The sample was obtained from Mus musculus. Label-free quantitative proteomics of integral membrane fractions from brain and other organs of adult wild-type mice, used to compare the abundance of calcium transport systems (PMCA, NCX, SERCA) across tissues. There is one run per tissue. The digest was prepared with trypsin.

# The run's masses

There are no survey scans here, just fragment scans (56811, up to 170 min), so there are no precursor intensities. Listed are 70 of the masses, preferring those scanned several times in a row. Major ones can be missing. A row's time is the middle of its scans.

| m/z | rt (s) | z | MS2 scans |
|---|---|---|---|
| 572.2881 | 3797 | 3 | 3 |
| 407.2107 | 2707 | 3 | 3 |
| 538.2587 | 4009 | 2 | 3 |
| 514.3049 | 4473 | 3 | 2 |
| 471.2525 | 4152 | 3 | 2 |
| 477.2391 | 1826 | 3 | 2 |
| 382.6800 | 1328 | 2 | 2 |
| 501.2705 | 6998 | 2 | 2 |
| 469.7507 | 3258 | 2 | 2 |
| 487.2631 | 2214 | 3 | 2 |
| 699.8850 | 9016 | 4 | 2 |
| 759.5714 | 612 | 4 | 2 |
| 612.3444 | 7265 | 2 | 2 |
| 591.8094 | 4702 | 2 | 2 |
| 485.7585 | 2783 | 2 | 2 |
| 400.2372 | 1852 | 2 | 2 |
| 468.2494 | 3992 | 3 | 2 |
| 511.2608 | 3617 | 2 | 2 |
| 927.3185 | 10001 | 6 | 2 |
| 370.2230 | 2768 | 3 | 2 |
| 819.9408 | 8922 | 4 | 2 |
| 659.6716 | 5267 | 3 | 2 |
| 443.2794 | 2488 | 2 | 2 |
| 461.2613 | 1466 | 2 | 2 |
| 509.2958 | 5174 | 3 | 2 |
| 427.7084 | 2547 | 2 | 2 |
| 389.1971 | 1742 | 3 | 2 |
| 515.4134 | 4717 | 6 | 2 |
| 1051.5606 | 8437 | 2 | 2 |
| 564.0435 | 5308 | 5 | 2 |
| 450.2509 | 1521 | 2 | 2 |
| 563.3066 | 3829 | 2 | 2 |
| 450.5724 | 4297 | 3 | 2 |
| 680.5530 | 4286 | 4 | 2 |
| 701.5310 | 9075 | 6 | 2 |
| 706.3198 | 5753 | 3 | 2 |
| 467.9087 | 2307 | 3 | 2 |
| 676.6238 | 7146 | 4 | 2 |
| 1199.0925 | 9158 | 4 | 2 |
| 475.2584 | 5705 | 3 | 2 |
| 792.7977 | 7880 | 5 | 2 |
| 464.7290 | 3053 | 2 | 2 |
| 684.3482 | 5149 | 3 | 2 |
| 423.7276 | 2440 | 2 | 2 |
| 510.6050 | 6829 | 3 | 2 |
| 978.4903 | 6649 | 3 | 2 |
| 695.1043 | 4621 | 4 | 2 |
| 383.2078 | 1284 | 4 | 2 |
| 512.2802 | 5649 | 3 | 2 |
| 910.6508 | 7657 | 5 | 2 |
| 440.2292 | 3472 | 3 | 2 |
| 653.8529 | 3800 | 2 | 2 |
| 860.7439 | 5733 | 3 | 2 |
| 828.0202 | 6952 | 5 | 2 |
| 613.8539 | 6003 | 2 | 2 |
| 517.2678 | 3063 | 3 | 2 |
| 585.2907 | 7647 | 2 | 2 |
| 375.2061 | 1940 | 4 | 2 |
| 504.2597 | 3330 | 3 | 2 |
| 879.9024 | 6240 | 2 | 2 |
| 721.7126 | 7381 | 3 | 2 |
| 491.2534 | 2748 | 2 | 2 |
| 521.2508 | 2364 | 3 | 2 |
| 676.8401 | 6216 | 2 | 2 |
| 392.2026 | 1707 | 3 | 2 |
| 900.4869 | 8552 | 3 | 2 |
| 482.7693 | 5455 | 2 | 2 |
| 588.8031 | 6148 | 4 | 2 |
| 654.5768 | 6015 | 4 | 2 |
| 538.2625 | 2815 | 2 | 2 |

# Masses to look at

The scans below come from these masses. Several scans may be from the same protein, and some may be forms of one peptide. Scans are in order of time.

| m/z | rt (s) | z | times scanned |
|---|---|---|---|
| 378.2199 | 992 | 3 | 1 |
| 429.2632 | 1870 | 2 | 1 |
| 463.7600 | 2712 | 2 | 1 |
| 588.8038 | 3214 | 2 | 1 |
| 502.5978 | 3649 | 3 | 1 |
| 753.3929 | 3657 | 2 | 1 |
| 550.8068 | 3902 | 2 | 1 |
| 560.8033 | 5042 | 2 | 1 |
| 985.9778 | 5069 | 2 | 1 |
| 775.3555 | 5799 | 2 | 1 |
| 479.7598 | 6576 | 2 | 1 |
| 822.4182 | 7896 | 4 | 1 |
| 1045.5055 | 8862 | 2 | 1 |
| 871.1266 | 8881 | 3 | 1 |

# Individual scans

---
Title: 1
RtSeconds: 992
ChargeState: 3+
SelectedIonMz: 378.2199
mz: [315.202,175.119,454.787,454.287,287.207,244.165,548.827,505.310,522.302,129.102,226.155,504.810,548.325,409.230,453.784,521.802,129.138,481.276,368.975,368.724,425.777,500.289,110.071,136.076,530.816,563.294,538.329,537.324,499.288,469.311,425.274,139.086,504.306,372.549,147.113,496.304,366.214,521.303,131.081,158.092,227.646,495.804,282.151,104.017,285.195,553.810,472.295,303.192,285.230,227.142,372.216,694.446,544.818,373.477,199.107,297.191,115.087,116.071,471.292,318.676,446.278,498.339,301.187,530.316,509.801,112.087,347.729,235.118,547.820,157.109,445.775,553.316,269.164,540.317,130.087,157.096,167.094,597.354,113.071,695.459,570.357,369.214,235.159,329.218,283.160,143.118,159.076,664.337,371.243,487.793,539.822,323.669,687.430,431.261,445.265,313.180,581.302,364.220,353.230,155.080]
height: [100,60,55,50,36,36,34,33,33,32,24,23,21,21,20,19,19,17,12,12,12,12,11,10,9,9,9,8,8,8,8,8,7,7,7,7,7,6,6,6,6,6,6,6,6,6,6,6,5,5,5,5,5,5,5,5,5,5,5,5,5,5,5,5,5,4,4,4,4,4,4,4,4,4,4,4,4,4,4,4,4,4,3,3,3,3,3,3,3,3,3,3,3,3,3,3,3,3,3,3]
Identified fragments:
  147.113 y1
  244.165 y2
  469.311 y4
  235.159 y4^2
  570.357 y5
  563.294 b4
  282.151 b4^2
  664.337 b5
  129.102 y1-H2O
  130.087 y1-NH3
  226.155 y2-H2O
  227.142 y2-NH3
  323.669 b5-H2O^2
  372.216 prec-H2O^3
  372.549 prec-NH3^3
  112.087 R-NH3 immonium
  136.076 Y immonium
ID: RKYDTPKPK
Est. probability: 90%

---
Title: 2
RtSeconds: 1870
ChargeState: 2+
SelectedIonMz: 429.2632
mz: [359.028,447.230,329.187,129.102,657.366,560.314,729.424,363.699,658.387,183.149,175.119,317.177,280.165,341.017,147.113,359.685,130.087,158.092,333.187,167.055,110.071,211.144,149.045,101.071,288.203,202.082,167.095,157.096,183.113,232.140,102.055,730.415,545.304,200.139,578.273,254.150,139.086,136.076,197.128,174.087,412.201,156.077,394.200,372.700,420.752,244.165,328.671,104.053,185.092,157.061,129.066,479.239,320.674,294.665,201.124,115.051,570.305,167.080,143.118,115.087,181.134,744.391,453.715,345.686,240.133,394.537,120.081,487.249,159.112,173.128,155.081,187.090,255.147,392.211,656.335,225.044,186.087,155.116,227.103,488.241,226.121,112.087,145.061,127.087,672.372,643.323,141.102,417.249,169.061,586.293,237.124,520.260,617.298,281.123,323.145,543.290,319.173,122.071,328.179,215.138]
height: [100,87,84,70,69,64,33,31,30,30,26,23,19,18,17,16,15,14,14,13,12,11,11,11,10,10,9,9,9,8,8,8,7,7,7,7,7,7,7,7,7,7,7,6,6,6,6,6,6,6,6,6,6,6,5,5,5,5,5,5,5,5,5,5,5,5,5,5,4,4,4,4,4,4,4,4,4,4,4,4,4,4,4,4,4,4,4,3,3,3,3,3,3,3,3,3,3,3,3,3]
Identified fragments:
  175.119 y1
  288.203 y2
  417.249 y3
  545.304 y4
  658.387 y5
  729.424 y6
  200.139 b2
  158.092 y1-NH3
  183.113 b2-NH3
  420.752 prec-NH3^2
  101.071 Q immonium
  102.055 E immonium
  112.087 R-NH3 immonium
ID: KALQELR
Est. probability: 90%

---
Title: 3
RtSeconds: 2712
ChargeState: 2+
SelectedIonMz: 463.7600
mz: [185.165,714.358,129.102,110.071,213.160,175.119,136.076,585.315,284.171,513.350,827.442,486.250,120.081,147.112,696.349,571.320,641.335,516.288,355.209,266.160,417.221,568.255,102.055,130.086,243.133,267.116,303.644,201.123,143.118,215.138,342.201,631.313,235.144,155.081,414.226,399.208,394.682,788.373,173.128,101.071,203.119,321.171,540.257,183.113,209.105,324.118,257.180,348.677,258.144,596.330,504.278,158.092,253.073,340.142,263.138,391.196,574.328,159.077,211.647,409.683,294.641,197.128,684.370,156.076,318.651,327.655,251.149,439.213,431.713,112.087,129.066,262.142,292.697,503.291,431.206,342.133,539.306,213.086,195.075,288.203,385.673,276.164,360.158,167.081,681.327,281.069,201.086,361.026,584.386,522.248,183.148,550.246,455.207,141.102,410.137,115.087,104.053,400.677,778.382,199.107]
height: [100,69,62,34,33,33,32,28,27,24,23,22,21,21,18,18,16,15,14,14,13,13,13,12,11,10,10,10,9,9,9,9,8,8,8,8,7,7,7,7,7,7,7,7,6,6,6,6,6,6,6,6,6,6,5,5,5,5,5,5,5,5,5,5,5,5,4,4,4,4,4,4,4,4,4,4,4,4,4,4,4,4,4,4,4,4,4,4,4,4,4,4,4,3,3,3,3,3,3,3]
Identified fragments:
  147.112 y1
  284.171 y2
  355.209 y3
  486.250 y4
  585.315 y5
  714.358 y6
  827.442 y7
  414.226 y7^2
  213.160 b2
  342.201 b3
  129.102 y1-H2O
  130.086 y1-NH3
  266.160 y2-H2O
  696.349 y6-H2O
  348.677 y6-H2O^2
  185.165 a2
  340.142 int. MAH
  360.158 int. EVM
  439.213 int. VMAH
  102.055 E immonium
  104.053 M immonium
  110.071 H immonium
ID: VLEVMAHK
Est. probability: 99%
Likely also present: M(+15.99)FDVGGQR (2+, m/z 463.21): y1 175.119, b3 410.137, y4 417.221, y5 516.288, y6 631.313, y7 778.382

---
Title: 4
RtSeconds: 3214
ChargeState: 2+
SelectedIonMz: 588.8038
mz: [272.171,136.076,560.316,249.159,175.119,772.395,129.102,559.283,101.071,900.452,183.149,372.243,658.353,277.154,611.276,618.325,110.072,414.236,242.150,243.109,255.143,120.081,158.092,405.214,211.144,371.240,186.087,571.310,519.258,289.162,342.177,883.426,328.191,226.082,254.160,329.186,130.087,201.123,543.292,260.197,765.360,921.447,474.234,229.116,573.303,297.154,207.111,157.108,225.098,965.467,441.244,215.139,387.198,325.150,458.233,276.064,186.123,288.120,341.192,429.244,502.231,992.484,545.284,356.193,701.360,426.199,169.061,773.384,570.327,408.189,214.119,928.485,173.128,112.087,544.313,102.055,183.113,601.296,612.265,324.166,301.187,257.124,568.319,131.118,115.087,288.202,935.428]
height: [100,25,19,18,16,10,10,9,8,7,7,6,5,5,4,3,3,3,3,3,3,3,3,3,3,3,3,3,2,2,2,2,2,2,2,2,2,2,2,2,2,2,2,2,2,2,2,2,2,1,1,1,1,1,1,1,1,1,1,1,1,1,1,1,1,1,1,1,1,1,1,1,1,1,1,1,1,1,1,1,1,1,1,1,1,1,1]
Identified fragments:
  175.119 y1
  272.171 y2
  387.198 y3
  458.233 y4
  559.283 y5
  658.353 y6
  772.395 y7
  900.452 y8
  277.154 b2
  405.214 b3
  519.258 b4
  618.325 b5
  157.108 y1-H2O
  158.092 y1-NH3
  254.160 y2-H2O
  255.143 y2-NH3
  883.426 y8-NH3
  502.231 b4-NH3
  601.296 b5-NH3
  701.360 b6-H2O
  773.384 b7-NH3
  249.159 a2
  173.128 int. VT-CO
  183.113 int. VT-H2O
  186.123 int. NV-CO
  201.123 int. VT
  214.119 int. NV
  242.150 int. LQ
  243.109 int. QN
  288.120 int. TAD
  342.177 int. QNV
  356.193 int. LQN
  101.071 Q immonium
  112.087 R-NH3 immonium
  136.076 Y immonium
ID: YLQNVTADPR
Est. probability: 99%

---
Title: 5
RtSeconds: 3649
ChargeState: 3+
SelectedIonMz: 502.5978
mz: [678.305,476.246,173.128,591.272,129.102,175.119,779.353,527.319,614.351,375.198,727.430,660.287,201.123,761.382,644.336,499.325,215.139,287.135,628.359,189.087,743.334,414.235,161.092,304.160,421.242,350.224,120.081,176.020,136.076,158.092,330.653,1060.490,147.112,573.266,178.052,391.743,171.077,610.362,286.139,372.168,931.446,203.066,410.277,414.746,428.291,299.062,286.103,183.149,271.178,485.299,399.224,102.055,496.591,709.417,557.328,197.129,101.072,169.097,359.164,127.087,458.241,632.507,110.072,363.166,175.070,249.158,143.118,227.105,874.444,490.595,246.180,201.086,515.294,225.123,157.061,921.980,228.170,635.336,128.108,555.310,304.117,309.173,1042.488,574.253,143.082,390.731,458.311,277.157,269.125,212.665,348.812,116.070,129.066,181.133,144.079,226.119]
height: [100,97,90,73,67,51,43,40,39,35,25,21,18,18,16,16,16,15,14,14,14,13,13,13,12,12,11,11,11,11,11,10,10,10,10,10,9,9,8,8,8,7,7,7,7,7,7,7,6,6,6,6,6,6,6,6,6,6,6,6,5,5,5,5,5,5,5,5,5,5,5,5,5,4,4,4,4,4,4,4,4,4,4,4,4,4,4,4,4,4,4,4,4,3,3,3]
Identified fragments:
  175.119 y1
  304.160 y2
  375.198 y3
  476.246 y4
  591.272 y5
  678.305 y6
  779.353 y7
  201.123 b2
  428.291 b4
  557.328 b5
  614.351 b6
  727.430 b7
  414.746 b8^2
  158.092 y1-NH3
  287.135 y2-NH3
  573.266 y5-H2O
  660.287 y6-H2O
  330.653 y6-H2O^2
  931.446 y9-H2O
  1060.490 y10-H2O
  644.336 y12-H2O^2
  410.277 b4-H2O
  709.417 b7-H2O
  173.128 a2
  496.591 prec-H2O^3
  161.092 int. TS-CO
  171.077 int. TS-H2O
  175.070 int. SD-CO
  189.087 int. TS
  197.129 int. LT-H2O
  201.086 int. AE
  203.066 int. SD
  215.139 int. LT
  228.170 int. KV
  286.139 int. VEG
  399.224 int. VEGL
  414.235 int. KVEG
  102.055 E immonium
ID: SIKVEGLTSDTAER
Est. probability: 99%

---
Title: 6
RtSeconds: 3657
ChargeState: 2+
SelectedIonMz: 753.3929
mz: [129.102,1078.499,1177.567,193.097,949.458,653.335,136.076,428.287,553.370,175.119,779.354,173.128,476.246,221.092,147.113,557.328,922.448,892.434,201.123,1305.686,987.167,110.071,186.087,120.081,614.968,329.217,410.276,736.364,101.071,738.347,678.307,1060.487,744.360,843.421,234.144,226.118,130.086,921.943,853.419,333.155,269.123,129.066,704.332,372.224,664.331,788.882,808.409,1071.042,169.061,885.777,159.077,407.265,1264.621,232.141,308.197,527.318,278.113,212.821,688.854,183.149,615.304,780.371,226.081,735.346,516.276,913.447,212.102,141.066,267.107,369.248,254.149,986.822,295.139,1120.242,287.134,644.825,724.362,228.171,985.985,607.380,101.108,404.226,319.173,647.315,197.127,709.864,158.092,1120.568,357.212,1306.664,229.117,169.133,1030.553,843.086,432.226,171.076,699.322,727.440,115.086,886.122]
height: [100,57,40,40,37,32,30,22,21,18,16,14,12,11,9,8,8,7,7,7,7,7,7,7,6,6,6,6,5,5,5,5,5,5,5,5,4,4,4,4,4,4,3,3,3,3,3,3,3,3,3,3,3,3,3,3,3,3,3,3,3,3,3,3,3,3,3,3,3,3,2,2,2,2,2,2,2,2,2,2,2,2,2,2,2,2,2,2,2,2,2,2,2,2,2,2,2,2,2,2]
The same neutral mass as scan 5, at another charge and at about the same time. Recurring here: scan 5's b2, b4, b5, b7, y1, y4, y6 and y7.
Identified fragments:
  175.119 y1
  476.246 y4
  678.307 y6
  779.354 y7
  892.434 y8
  949.458 y9
  1078.499 y10
  1177.567 y11
  653.335 y12^2
  201.123 b2
  329.217 b3
  428.287 b4
  557.328 b5
  727.440 b7
  158.092 y1-NH3
  287.134 y2-NH3
  1060.487 y10-H2O
  644.825 y12-NH3^2
  410.276 b4-H2O
  173.128 a2
  228.171 int. KV
  229.117 int. VE
  357.212 int. KVE
  101.108 K immonium
ID: SIKVEGLTSDTAER
Est. probability: 99%

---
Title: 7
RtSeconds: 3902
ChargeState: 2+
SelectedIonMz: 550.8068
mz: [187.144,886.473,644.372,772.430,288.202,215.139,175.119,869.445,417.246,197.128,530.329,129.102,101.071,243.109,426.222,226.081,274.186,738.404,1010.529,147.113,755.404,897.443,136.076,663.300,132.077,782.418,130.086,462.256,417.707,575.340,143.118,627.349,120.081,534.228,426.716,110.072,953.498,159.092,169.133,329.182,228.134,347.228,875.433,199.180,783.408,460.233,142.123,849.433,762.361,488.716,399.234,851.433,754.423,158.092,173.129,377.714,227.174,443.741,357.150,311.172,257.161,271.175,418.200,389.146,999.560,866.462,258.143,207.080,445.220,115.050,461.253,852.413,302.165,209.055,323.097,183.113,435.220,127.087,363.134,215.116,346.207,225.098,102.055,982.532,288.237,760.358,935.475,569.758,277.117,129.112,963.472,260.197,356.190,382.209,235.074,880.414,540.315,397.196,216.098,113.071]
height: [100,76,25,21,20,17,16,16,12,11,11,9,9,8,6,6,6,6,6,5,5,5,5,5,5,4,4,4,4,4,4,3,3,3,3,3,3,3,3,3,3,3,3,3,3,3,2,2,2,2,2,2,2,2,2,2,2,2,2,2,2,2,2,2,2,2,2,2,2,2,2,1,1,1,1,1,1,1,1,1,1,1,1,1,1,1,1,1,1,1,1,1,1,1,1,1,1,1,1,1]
Identified fragments:
  175.119 y1
  288.202 y2
  417.246 y3
  530.329 y4
  644.372 y5
  772.430 y6
  886.473 y7
  443.741 y7^2
  999.560 y8
  215.139 b2
  329.182 b3
  158.092 y1-NH3
  271.175 y2-NH3
  399.234 y3-H2O
  627.349 y5-NH3
  754.423 y6-H2O
  755.404 y6-NH3
  377.714 y6-H2O^2
  869.445 y7-NH3
  982.532 y8-NH3
  197.128 b2-H2O
  311.172 b3-H2O
  187.144 a2
  215.116 int. NQ-CO
  228.134 int. LN
  243.109 int. NQ
  356.190 int. LNQ
  357.150 int. NQN
  101.071 Q immonium
  102.055 E immonium
  129.112 R immonium
ID: TLNQNLELR
Est. probability: 99%

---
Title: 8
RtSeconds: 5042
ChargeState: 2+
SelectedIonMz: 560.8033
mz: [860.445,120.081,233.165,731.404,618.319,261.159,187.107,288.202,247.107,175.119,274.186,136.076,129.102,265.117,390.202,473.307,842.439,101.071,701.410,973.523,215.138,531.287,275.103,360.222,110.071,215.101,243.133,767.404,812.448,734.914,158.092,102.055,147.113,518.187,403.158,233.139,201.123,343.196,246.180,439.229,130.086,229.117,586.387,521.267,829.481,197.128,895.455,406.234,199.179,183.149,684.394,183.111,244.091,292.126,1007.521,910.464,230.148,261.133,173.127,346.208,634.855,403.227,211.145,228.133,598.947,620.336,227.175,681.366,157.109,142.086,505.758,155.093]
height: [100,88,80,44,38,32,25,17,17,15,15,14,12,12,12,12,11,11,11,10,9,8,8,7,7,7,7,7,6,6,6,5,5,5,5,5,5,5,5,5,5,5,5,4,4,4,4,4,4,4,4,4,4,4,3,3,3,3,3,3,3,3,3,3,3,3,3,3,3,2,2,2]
Identified fragments:
  175.119 y1
  274.186 y2
  403.227 y3
  531.287 y4
  618.319 y5
  731.404 y6
  860.445 y7
  973.523 y8
  261.159 b2
  390.202 b3
  157.109 y1-H2O
  158.092 y1-NH3
  842.439 y7-H2O
  233.165 a2
  173.127 int. LS-CO
  183.111 int. LS-H2O
  201.123 int. LS
  215.138 int. LE-CO
  229.117 int. EV
  243.133 int. LE
  101.071 Q immonium
  102.055 E immonium
  120.081 F immonium
ID: FLELSQEVR
Est. probability: 99%
Likely also present: EYQDLLNVK (2+, m/z 561.30): y1 147.113, y2 246.180, y3 360.222, y4 473.307, y5 586.387, y7 829.481

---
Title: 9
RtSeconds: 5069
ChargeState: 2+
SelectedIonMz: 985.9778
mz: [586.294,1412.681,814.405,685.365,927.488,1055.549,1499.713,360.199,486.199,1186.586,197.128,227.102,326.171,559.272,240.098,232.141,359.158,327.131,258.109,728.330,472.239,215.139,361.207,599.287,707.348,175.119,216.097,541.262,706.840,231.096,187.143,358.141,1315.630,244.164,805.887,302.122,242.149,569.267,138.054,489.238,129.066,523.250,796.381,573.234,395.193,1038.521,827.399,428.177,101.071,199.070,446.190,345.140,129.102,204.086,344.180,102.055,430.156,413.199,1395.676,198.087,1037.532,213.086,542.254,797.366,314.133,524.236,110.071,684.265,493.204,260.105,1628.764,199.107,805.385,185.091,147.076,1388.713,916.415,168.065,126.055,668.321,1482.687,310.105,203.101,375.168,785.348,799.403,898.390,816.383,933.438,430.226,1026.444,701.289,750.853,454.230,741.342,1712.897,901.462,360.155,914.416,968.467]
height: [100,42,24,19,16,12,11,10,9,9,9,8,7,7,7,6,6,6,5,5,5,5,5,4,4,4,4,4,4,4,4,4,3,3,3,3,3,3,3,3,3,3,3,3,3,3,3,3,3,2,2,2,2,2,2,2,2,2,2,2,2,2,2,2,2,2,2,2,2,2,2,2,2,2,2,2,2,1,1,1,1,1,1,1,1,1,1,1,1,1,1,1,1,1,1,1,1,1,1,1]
Identified fragments:
  175.119 y1
  232.141 y2
  360.199 y3
  489.238 y4
  586.294 y5
  685.365 y6
  814.405 y7
  927.488 y8
  1055.549 y9
  1186.586 y10
  1315.630 y11
  1412.681 y12
  706.840 y12^2
  1499.713 y13
  215.139 b2
  344.180 b3
  472.239 b4
  559.272 b5
  916.415 b8
  569.267 y5-NH3
  1037.532 y9-H2O
  1038.521 y9-NH3
  805.385 y14-H2O^2
  197.128 b2-H2O
  326.171 b3-H2O
  454.230 b4-H2O
  541.262 b5-H2O
  898.390 b8-H2O
  187.143 a2
  185.091 int. SP
  198.087 int. QS-H2O
  199.107 int. PE-CO
  203.101 int. TE-CO
  213.086 int. TE-H2O
  216.097 int. QS
  227.102 int. PE
  231.096 int. TE
  240.098 int. EQ-H2O
  242.149 int. QI
  258.109 int. EQ
  260.105 int. MQ
  314.133 int. SPE
  327.131 int. EQS-H2O
  345.140 int. EQS
  358.141 int. PEM
  359.158 int. TEQ
  446.190 int. TEQS
  486.199 int. PEMQ
  599.287 int. PEMQI
  728.330 int. PEMQIE
  101.071 Q immonium
  102.055 E immonium
  707.348 y12^2 13C
ID: LTEQSPEMQIEVPEQGR
Est. probability: 99%

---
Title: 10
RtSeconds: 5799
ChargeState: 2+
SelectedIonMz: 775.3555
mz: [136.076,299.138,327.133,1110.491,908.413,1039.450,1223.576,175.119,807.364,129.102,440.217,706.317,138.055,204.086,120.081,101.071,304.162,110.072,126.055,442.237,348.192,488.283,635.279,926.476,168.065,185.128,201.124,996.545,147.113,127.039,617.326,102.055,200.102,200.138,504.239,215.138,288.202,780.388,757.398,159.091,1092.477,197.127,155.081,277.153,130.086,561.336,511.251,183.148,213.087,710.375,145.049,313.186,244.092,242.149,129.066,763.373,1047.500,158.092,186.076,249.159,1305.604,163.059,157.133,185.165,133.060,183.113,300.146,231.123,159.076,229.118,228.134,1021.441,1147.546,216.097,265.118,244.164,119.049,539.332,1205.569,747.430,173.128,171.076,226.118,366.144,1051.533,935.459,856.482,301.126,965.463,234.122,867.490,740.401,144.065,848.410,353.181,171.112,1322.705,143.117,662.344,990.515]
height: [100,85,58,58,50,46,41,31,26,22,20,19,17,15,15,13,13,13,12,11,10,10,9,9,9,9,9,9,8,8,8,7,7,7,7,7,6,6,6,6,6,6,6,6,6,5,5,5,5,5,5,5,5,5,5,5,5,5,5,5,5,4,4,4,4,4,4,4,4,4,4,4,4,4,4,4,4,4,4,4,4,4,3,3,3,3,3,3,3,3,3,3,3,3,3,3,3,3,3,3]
Identified fragments:
  175.119 y1
  304.162 y2
  504.239 y4
  635.279 y5
  706.317 y6
  807.364 y7
  908.413 y8
  1039.450 y9
  1110.491 y10
  1223.576 y11
  327.133 b2
  440.217 b3
  511.251 b4
  158.092 y1-NH3
  1021.441 y9-H2O
  1092.477 y10-H2O
  1205.569 y11-H2O
  299.138 a2
  157.133 int. LA-CO
  185.128 int. LA
  249.159 int. YL-CO
  277.153 int. YL
  348.192 int. YLA
  102.055 E immonium
  136.076 Y immonium
ID: YYLAMTTAMAEER
Est. probability: 99%

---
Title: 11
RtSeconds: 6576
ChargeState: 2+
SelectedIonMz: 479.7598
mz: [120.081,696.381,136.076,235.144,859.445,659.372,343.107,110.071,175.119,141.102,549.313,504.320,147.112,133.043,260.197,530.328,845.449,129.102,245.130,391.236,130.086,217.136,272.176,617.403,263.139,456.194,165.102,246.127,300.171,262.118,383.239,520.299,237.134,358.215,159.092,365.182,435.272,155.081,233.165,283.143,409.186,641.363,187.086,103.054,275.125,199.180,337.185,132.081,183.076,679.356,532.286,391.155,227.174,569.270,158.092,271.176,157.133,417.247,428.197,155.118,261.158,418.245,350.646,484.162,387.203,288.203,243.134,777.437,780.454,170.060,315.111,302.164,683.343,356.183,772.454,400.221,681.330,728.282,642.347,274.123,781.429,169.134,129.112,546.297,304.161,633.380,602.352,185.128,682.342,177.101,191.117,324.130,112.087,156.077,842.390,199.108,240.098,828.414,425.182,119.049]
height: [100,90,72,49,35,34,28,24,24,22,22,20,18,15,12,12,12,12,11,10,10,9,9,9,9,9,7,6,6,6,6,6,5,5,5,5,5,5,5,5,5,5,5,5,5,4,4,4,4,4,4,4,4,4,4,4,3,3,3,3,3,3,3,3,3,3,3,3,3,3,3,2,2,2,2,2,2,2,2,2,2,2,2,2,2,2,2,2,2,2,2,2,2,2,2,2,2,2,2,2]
Identified fragments:
  175.119 y1
  288.203 y2
  435.272 y3
  549.313 y4
  696.381 y5
  859.445 y6
  263.139 b2
  158.092 y1-NH3
  271.176 y2-NH3
  418.245 y3-NH3
  532.286 y4-NH3
  679.356 y5-NH3
  245.130 b2-H2O
  235.144 a2
  233.165 int. FL-CO
  261.158 int. FL
  262.118 int. FN
  409.186 int. FNF
  425.182 int. YFN
  112.087 R-NH3 immonium
  120.081 F immonium
  129.112 R immonium
  136.076 Y immonium
ID: VYFNFLR
Est. probability: 99%
Likely also present: FC(+57.02)ADHPFLFFIHHVK (4+, m/z 479.49): y1 147.112, y3 383.239, y4 520.299, y5 633.380, b6 728.282, y6 780.454

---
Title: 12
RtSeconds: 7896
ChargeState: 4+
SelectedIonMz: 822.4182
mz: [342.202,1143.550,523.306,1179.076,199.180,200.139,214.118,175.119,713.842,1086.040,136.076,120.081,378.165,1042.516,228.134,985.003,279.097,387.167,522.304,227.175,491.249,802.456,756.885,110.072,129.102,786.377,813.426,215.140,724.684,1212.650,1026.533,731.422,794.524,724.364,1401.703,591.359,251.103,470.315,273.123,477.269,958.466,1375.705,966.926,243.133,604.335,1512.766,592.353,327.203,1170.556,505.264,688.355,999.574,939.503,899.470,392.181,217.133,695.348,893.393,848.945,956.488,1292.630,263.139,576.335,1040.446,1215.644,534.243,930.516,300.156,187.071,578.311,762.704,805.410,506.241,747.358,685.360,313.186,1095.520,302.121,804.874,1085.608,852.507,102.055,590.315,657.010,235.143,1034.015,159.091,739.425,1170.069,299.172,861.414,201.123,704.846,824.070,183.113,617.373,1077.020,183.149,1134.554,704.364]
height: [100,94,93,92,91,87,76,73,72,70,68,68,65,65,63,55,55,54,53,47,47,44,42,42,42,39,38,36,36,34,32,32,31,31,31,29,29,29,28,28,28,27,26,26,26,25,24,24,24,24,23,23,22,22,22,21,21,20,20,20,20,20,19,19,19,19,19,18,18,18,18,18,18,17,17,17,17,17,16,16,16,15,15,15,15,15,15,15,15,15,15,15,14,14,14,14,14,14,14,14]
Identified fragments:
  175.119 y1
  470.315 y4
  617.373 y5
  731.422 y6
  802.456 y7
  939.503 y8
  1026.533 y9
  1212.650 y11
  1375.705 y12
  688.355 y12^2
  1512.766 y13
  756.885 y13^2
  813.426 y14^2
  848.945 y15^2
  899.470 y16^2
  985.003 y18^2
  657.010 y18^3
  1042.516 y19^2
  695.348 y19^3
  1086.040 y20^2
  724.364 y20^3
  1143.550 y21^2
  762.704 y21^3
  1179.076 y22^2
  786.377 y22^3
  824.070 y23^3
  1292.630 y24^2
  227.175 b2
  342.202 b3
  505.264 b4
  604.335 b5
  930.516 b8
  956.488 b18^2
  1034.015 y19-NH3^2
  1077.020 y20-H2O^2
  1134.554 y21-H2O^2
  1170.069 y22-H2O^2
  1170.556 y22-NH3^2
  199.180 a2
  477.269 a4
  576.335 a5
  187.071 int. AD
  200.139 int. NI-CO
  214.118 int. VN
  228.134 int. NI
  235.143 int. YV-CO
  251.103 int. YS
  263.139 int. YV
  279.097 int. DY
  299.172 int. NIA
  300.156 int. IAD
  313.186 int. VVN
  327.203 int. VNI
  378.165 int. DYV
  392.181 int. LDY
  491.249 int. LDYV
  110.072 H immonium
  120.081 F immonium
  136.076 Y immonium
ID: LLDYVVNIADSN(+0.98)GNTALHYSVSHANFPVVR
Est. probability: 98%

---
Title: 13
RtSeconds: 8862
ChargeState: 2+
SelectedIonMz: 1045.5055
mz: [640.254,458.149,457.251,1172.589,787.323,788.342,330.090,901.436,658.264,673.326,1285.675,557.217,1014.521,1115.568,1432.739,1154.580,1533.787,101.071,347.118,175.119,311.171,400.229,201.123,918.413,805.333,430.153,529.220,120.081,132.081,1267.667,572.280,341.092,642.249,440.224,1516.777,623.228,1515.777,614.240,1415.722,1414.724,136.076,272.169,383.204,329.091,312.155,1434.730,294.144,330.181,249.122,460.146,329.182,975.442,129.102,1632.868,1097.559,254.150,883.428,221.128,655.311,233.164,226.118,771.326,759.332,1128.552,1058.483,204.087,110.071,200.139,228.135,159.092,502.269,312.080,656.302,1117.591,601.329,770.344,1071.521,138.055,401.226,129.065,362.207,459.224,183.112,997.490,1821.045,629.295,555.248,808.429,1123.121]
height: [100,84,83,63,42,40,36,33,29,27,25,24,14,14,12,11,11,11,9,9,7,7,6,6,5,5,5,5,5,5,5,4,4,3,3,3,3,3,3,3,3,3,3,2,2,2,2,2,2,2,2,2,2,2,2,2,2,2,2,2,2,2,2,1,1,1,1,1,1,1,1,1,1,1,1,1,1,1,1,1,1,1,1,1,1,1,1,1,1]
Identified fragments:
  175.119 y1
  400.229 y3
  457.251 y4
  572.280 y5
  673.326 y6
  901.436 y8
  1014.521 y9
  1115.568 y10
  1172.589 y11
  1285.675 y12
  1432.739 y13
  1533.787 y14
  1632.868 y15
  330.090 b2
  458.149 b3
  557.217 b4
  658.264 b5
  805.333 b6
  918.413 b7
  975.442 b8
  383.204 y3-NH3
  440.224 y4-NH3
  555.248 y5-NH3
  655.311 y6-H2O
  656.302 y6-NH3
  770.344 y7-H2O
  771.326 y7-NH3
  883.428 y8-H2O
  997.490 y9-NH3
  1097.559 y10-H2O
  1154.580 y11-H2O
  1267.667 y12-H2O
  1414.724 y13-H2O
  1415.722 y13-NH3
  1515.777 y14-H2O
  312.080 b2-H2O
  640.254 b5-H2O
  787.323 b6-H2O
  1058.483 b9-H2O
  430.153 a3
  529.220 a4
  183.112 int. VT-H2O
  200.139 int. QV-CO
  201.123 int. VT
  221.128 int. TF-CO
  226.118 int. PQ
  228.135 int. QV
  249.122 int. TF
  311.171 int. QVT-H2O
  329.182 int. QVT
  362.207 int. TFL
  101.071 Q immonium
  120.081 F immonium
  159.092 W immonium
  1516.777 y14-H2O 13C
ID: C(+39.99)WQVTFLGTLLDTDGPQR
Est. probability: 75%

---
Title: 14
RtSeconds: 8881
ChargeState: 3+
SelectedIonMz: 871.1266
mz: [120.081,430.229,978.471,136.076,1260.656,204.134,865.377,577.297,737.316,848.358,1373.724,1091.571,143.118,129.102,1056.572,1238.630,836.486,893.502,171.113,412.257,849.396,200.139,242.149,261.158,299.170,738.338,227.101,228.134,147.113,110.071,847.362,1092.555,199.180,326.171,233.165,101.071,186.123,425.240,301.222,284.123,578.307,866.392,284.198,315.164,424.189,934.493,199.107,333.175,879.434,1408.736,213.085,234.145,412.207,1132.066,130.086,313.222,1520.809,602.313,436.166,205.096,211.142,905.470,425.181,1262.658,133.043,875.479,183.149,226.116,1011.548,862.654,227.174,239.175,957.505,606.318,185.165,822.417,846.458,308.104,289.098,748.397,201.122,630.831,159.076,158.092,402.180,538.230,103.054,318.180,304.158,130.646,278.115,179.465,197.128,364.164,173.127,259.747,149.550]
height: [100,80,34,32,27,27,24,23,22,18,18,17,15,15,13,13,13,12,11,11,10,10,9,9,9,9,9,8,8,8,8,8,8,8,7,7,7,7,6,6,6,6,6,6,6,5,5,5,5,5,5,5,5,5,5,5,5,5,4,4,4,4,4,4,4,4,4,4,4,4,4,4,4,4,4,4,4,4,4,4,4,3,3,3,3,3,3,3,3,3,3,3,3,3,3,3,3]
Identified fragments:
  147.113 y1
  204.134 y2
  333.175 y3
  430.229 y4
  577.297 y5
  737.316 y6
  865.377 y7
  978.471 y8
  1091.571 y9
  1238.630 y10
  1408.736 y12
  171.113 b2
  284.198 b3
  412.257 b4
  836.486 b8
  893.502 b9
  1056.572 b10
  1260.656 b12
  1373.724 b13
  1520.809 b14
  129.102 y1-H2O
  130.086 y1-NH3
  186.123 y2-H2O
  315.164 y3-H2O
  847.362 y7-H2O
  848.358 y7-NH3
  424.189 y7-H2O^2
  879.434 y15-H2O^2
  606.318 b6-H2O
  143.118 a2
  199.107 int. PE-CO
  199.180 int. LI-CO
  205.096 int. FG
  213.085 int. PD
  227.101 int. PE
  227.174 int. LI
  233.165 int. LF-CO
  242.149 int. LQ
  261.158 int. LF
  284.123 int. PEG
  289.098 int. QC(+57.02)
  299.170 int. GLQ
  308.104 int. C(+57.02)F
  318.180 int. FGL
  326.171 int. PDL
  402.180 int. IQC(+57.02)
  425.181 int. GYFG
  425.240 int. PDLV
  436.166 int. QC(+57.02)F
  101.071 Q immonium
  120.081 F immonium
  133.043 C(cam) immonium
  136.076 Y immonium
ID: LGLQPDLVGYFGLFLIQC(+57.02)FPEGK
Est. probability: 99%

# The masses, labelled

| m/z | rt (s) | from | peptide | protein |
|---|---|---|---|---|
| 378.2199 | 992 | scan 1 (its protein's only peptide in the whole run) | RKYDTPKPK | Ssr2 (rests on one peptide) |
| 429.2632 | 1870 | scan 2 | KALQELR | Kank2 (or a close relative) |
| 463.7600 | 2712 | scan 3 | VLEVMAHK | Snx31 |
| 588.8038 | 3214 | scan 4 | YLQNVTADPR | Snx31 |
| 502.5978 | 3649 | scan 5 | SIKVEGLTSDTAER | Snx31 |
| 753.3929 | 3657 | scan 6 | SIKVEGLTSDTAER | Snx31 |
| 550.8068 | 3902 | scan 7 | TLNQNLELR | Snx31 |
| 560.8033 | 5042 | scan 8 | FLELSQEVR | Snx31 |
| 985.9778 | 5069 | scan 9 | LTEQSPEMQIEVPEQGR | Snx31 |
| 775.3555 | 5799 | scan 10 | YYLAMTTAMAEER | Snx31 |
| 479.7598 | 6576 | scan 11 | VYFNFLR | Snx31 |
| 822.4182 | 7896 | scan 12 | LLDYVVNIADSN(+0.98)GNTALHYSVSHANFPVVR | Kank2 |
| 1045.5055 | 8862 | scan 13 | C(+39.99)WQVTFLGTLLDTDGPQR (uncertain) | Snx31, if the peptide is right |
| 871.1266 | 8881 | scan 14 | LGLQPDLVGYFGLFLIQC(+57.02)FPEGK | Snx31 |

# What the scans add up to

- Scans 2 and 12: 2 peptides of KN motif and ankyrin repeat domain-containing protein 2 (Kank2, Q8BX02). These scans cover residues 300-306 and 647-676 of its 843 residues. 1 of the peptides could also come from a close relative.
- Scans 3, 4, 5, 6, 7, 8, 9, 10, 11 and 14: 9 peptides of Sorting nexin-31 (Snx31, Q6P8Y7). These scans cover residues 63-75, 82-91, 128-172, 259-267, 338-346, 383-399 and 412-418 of its 439 residues. Scan 13 may belong here too.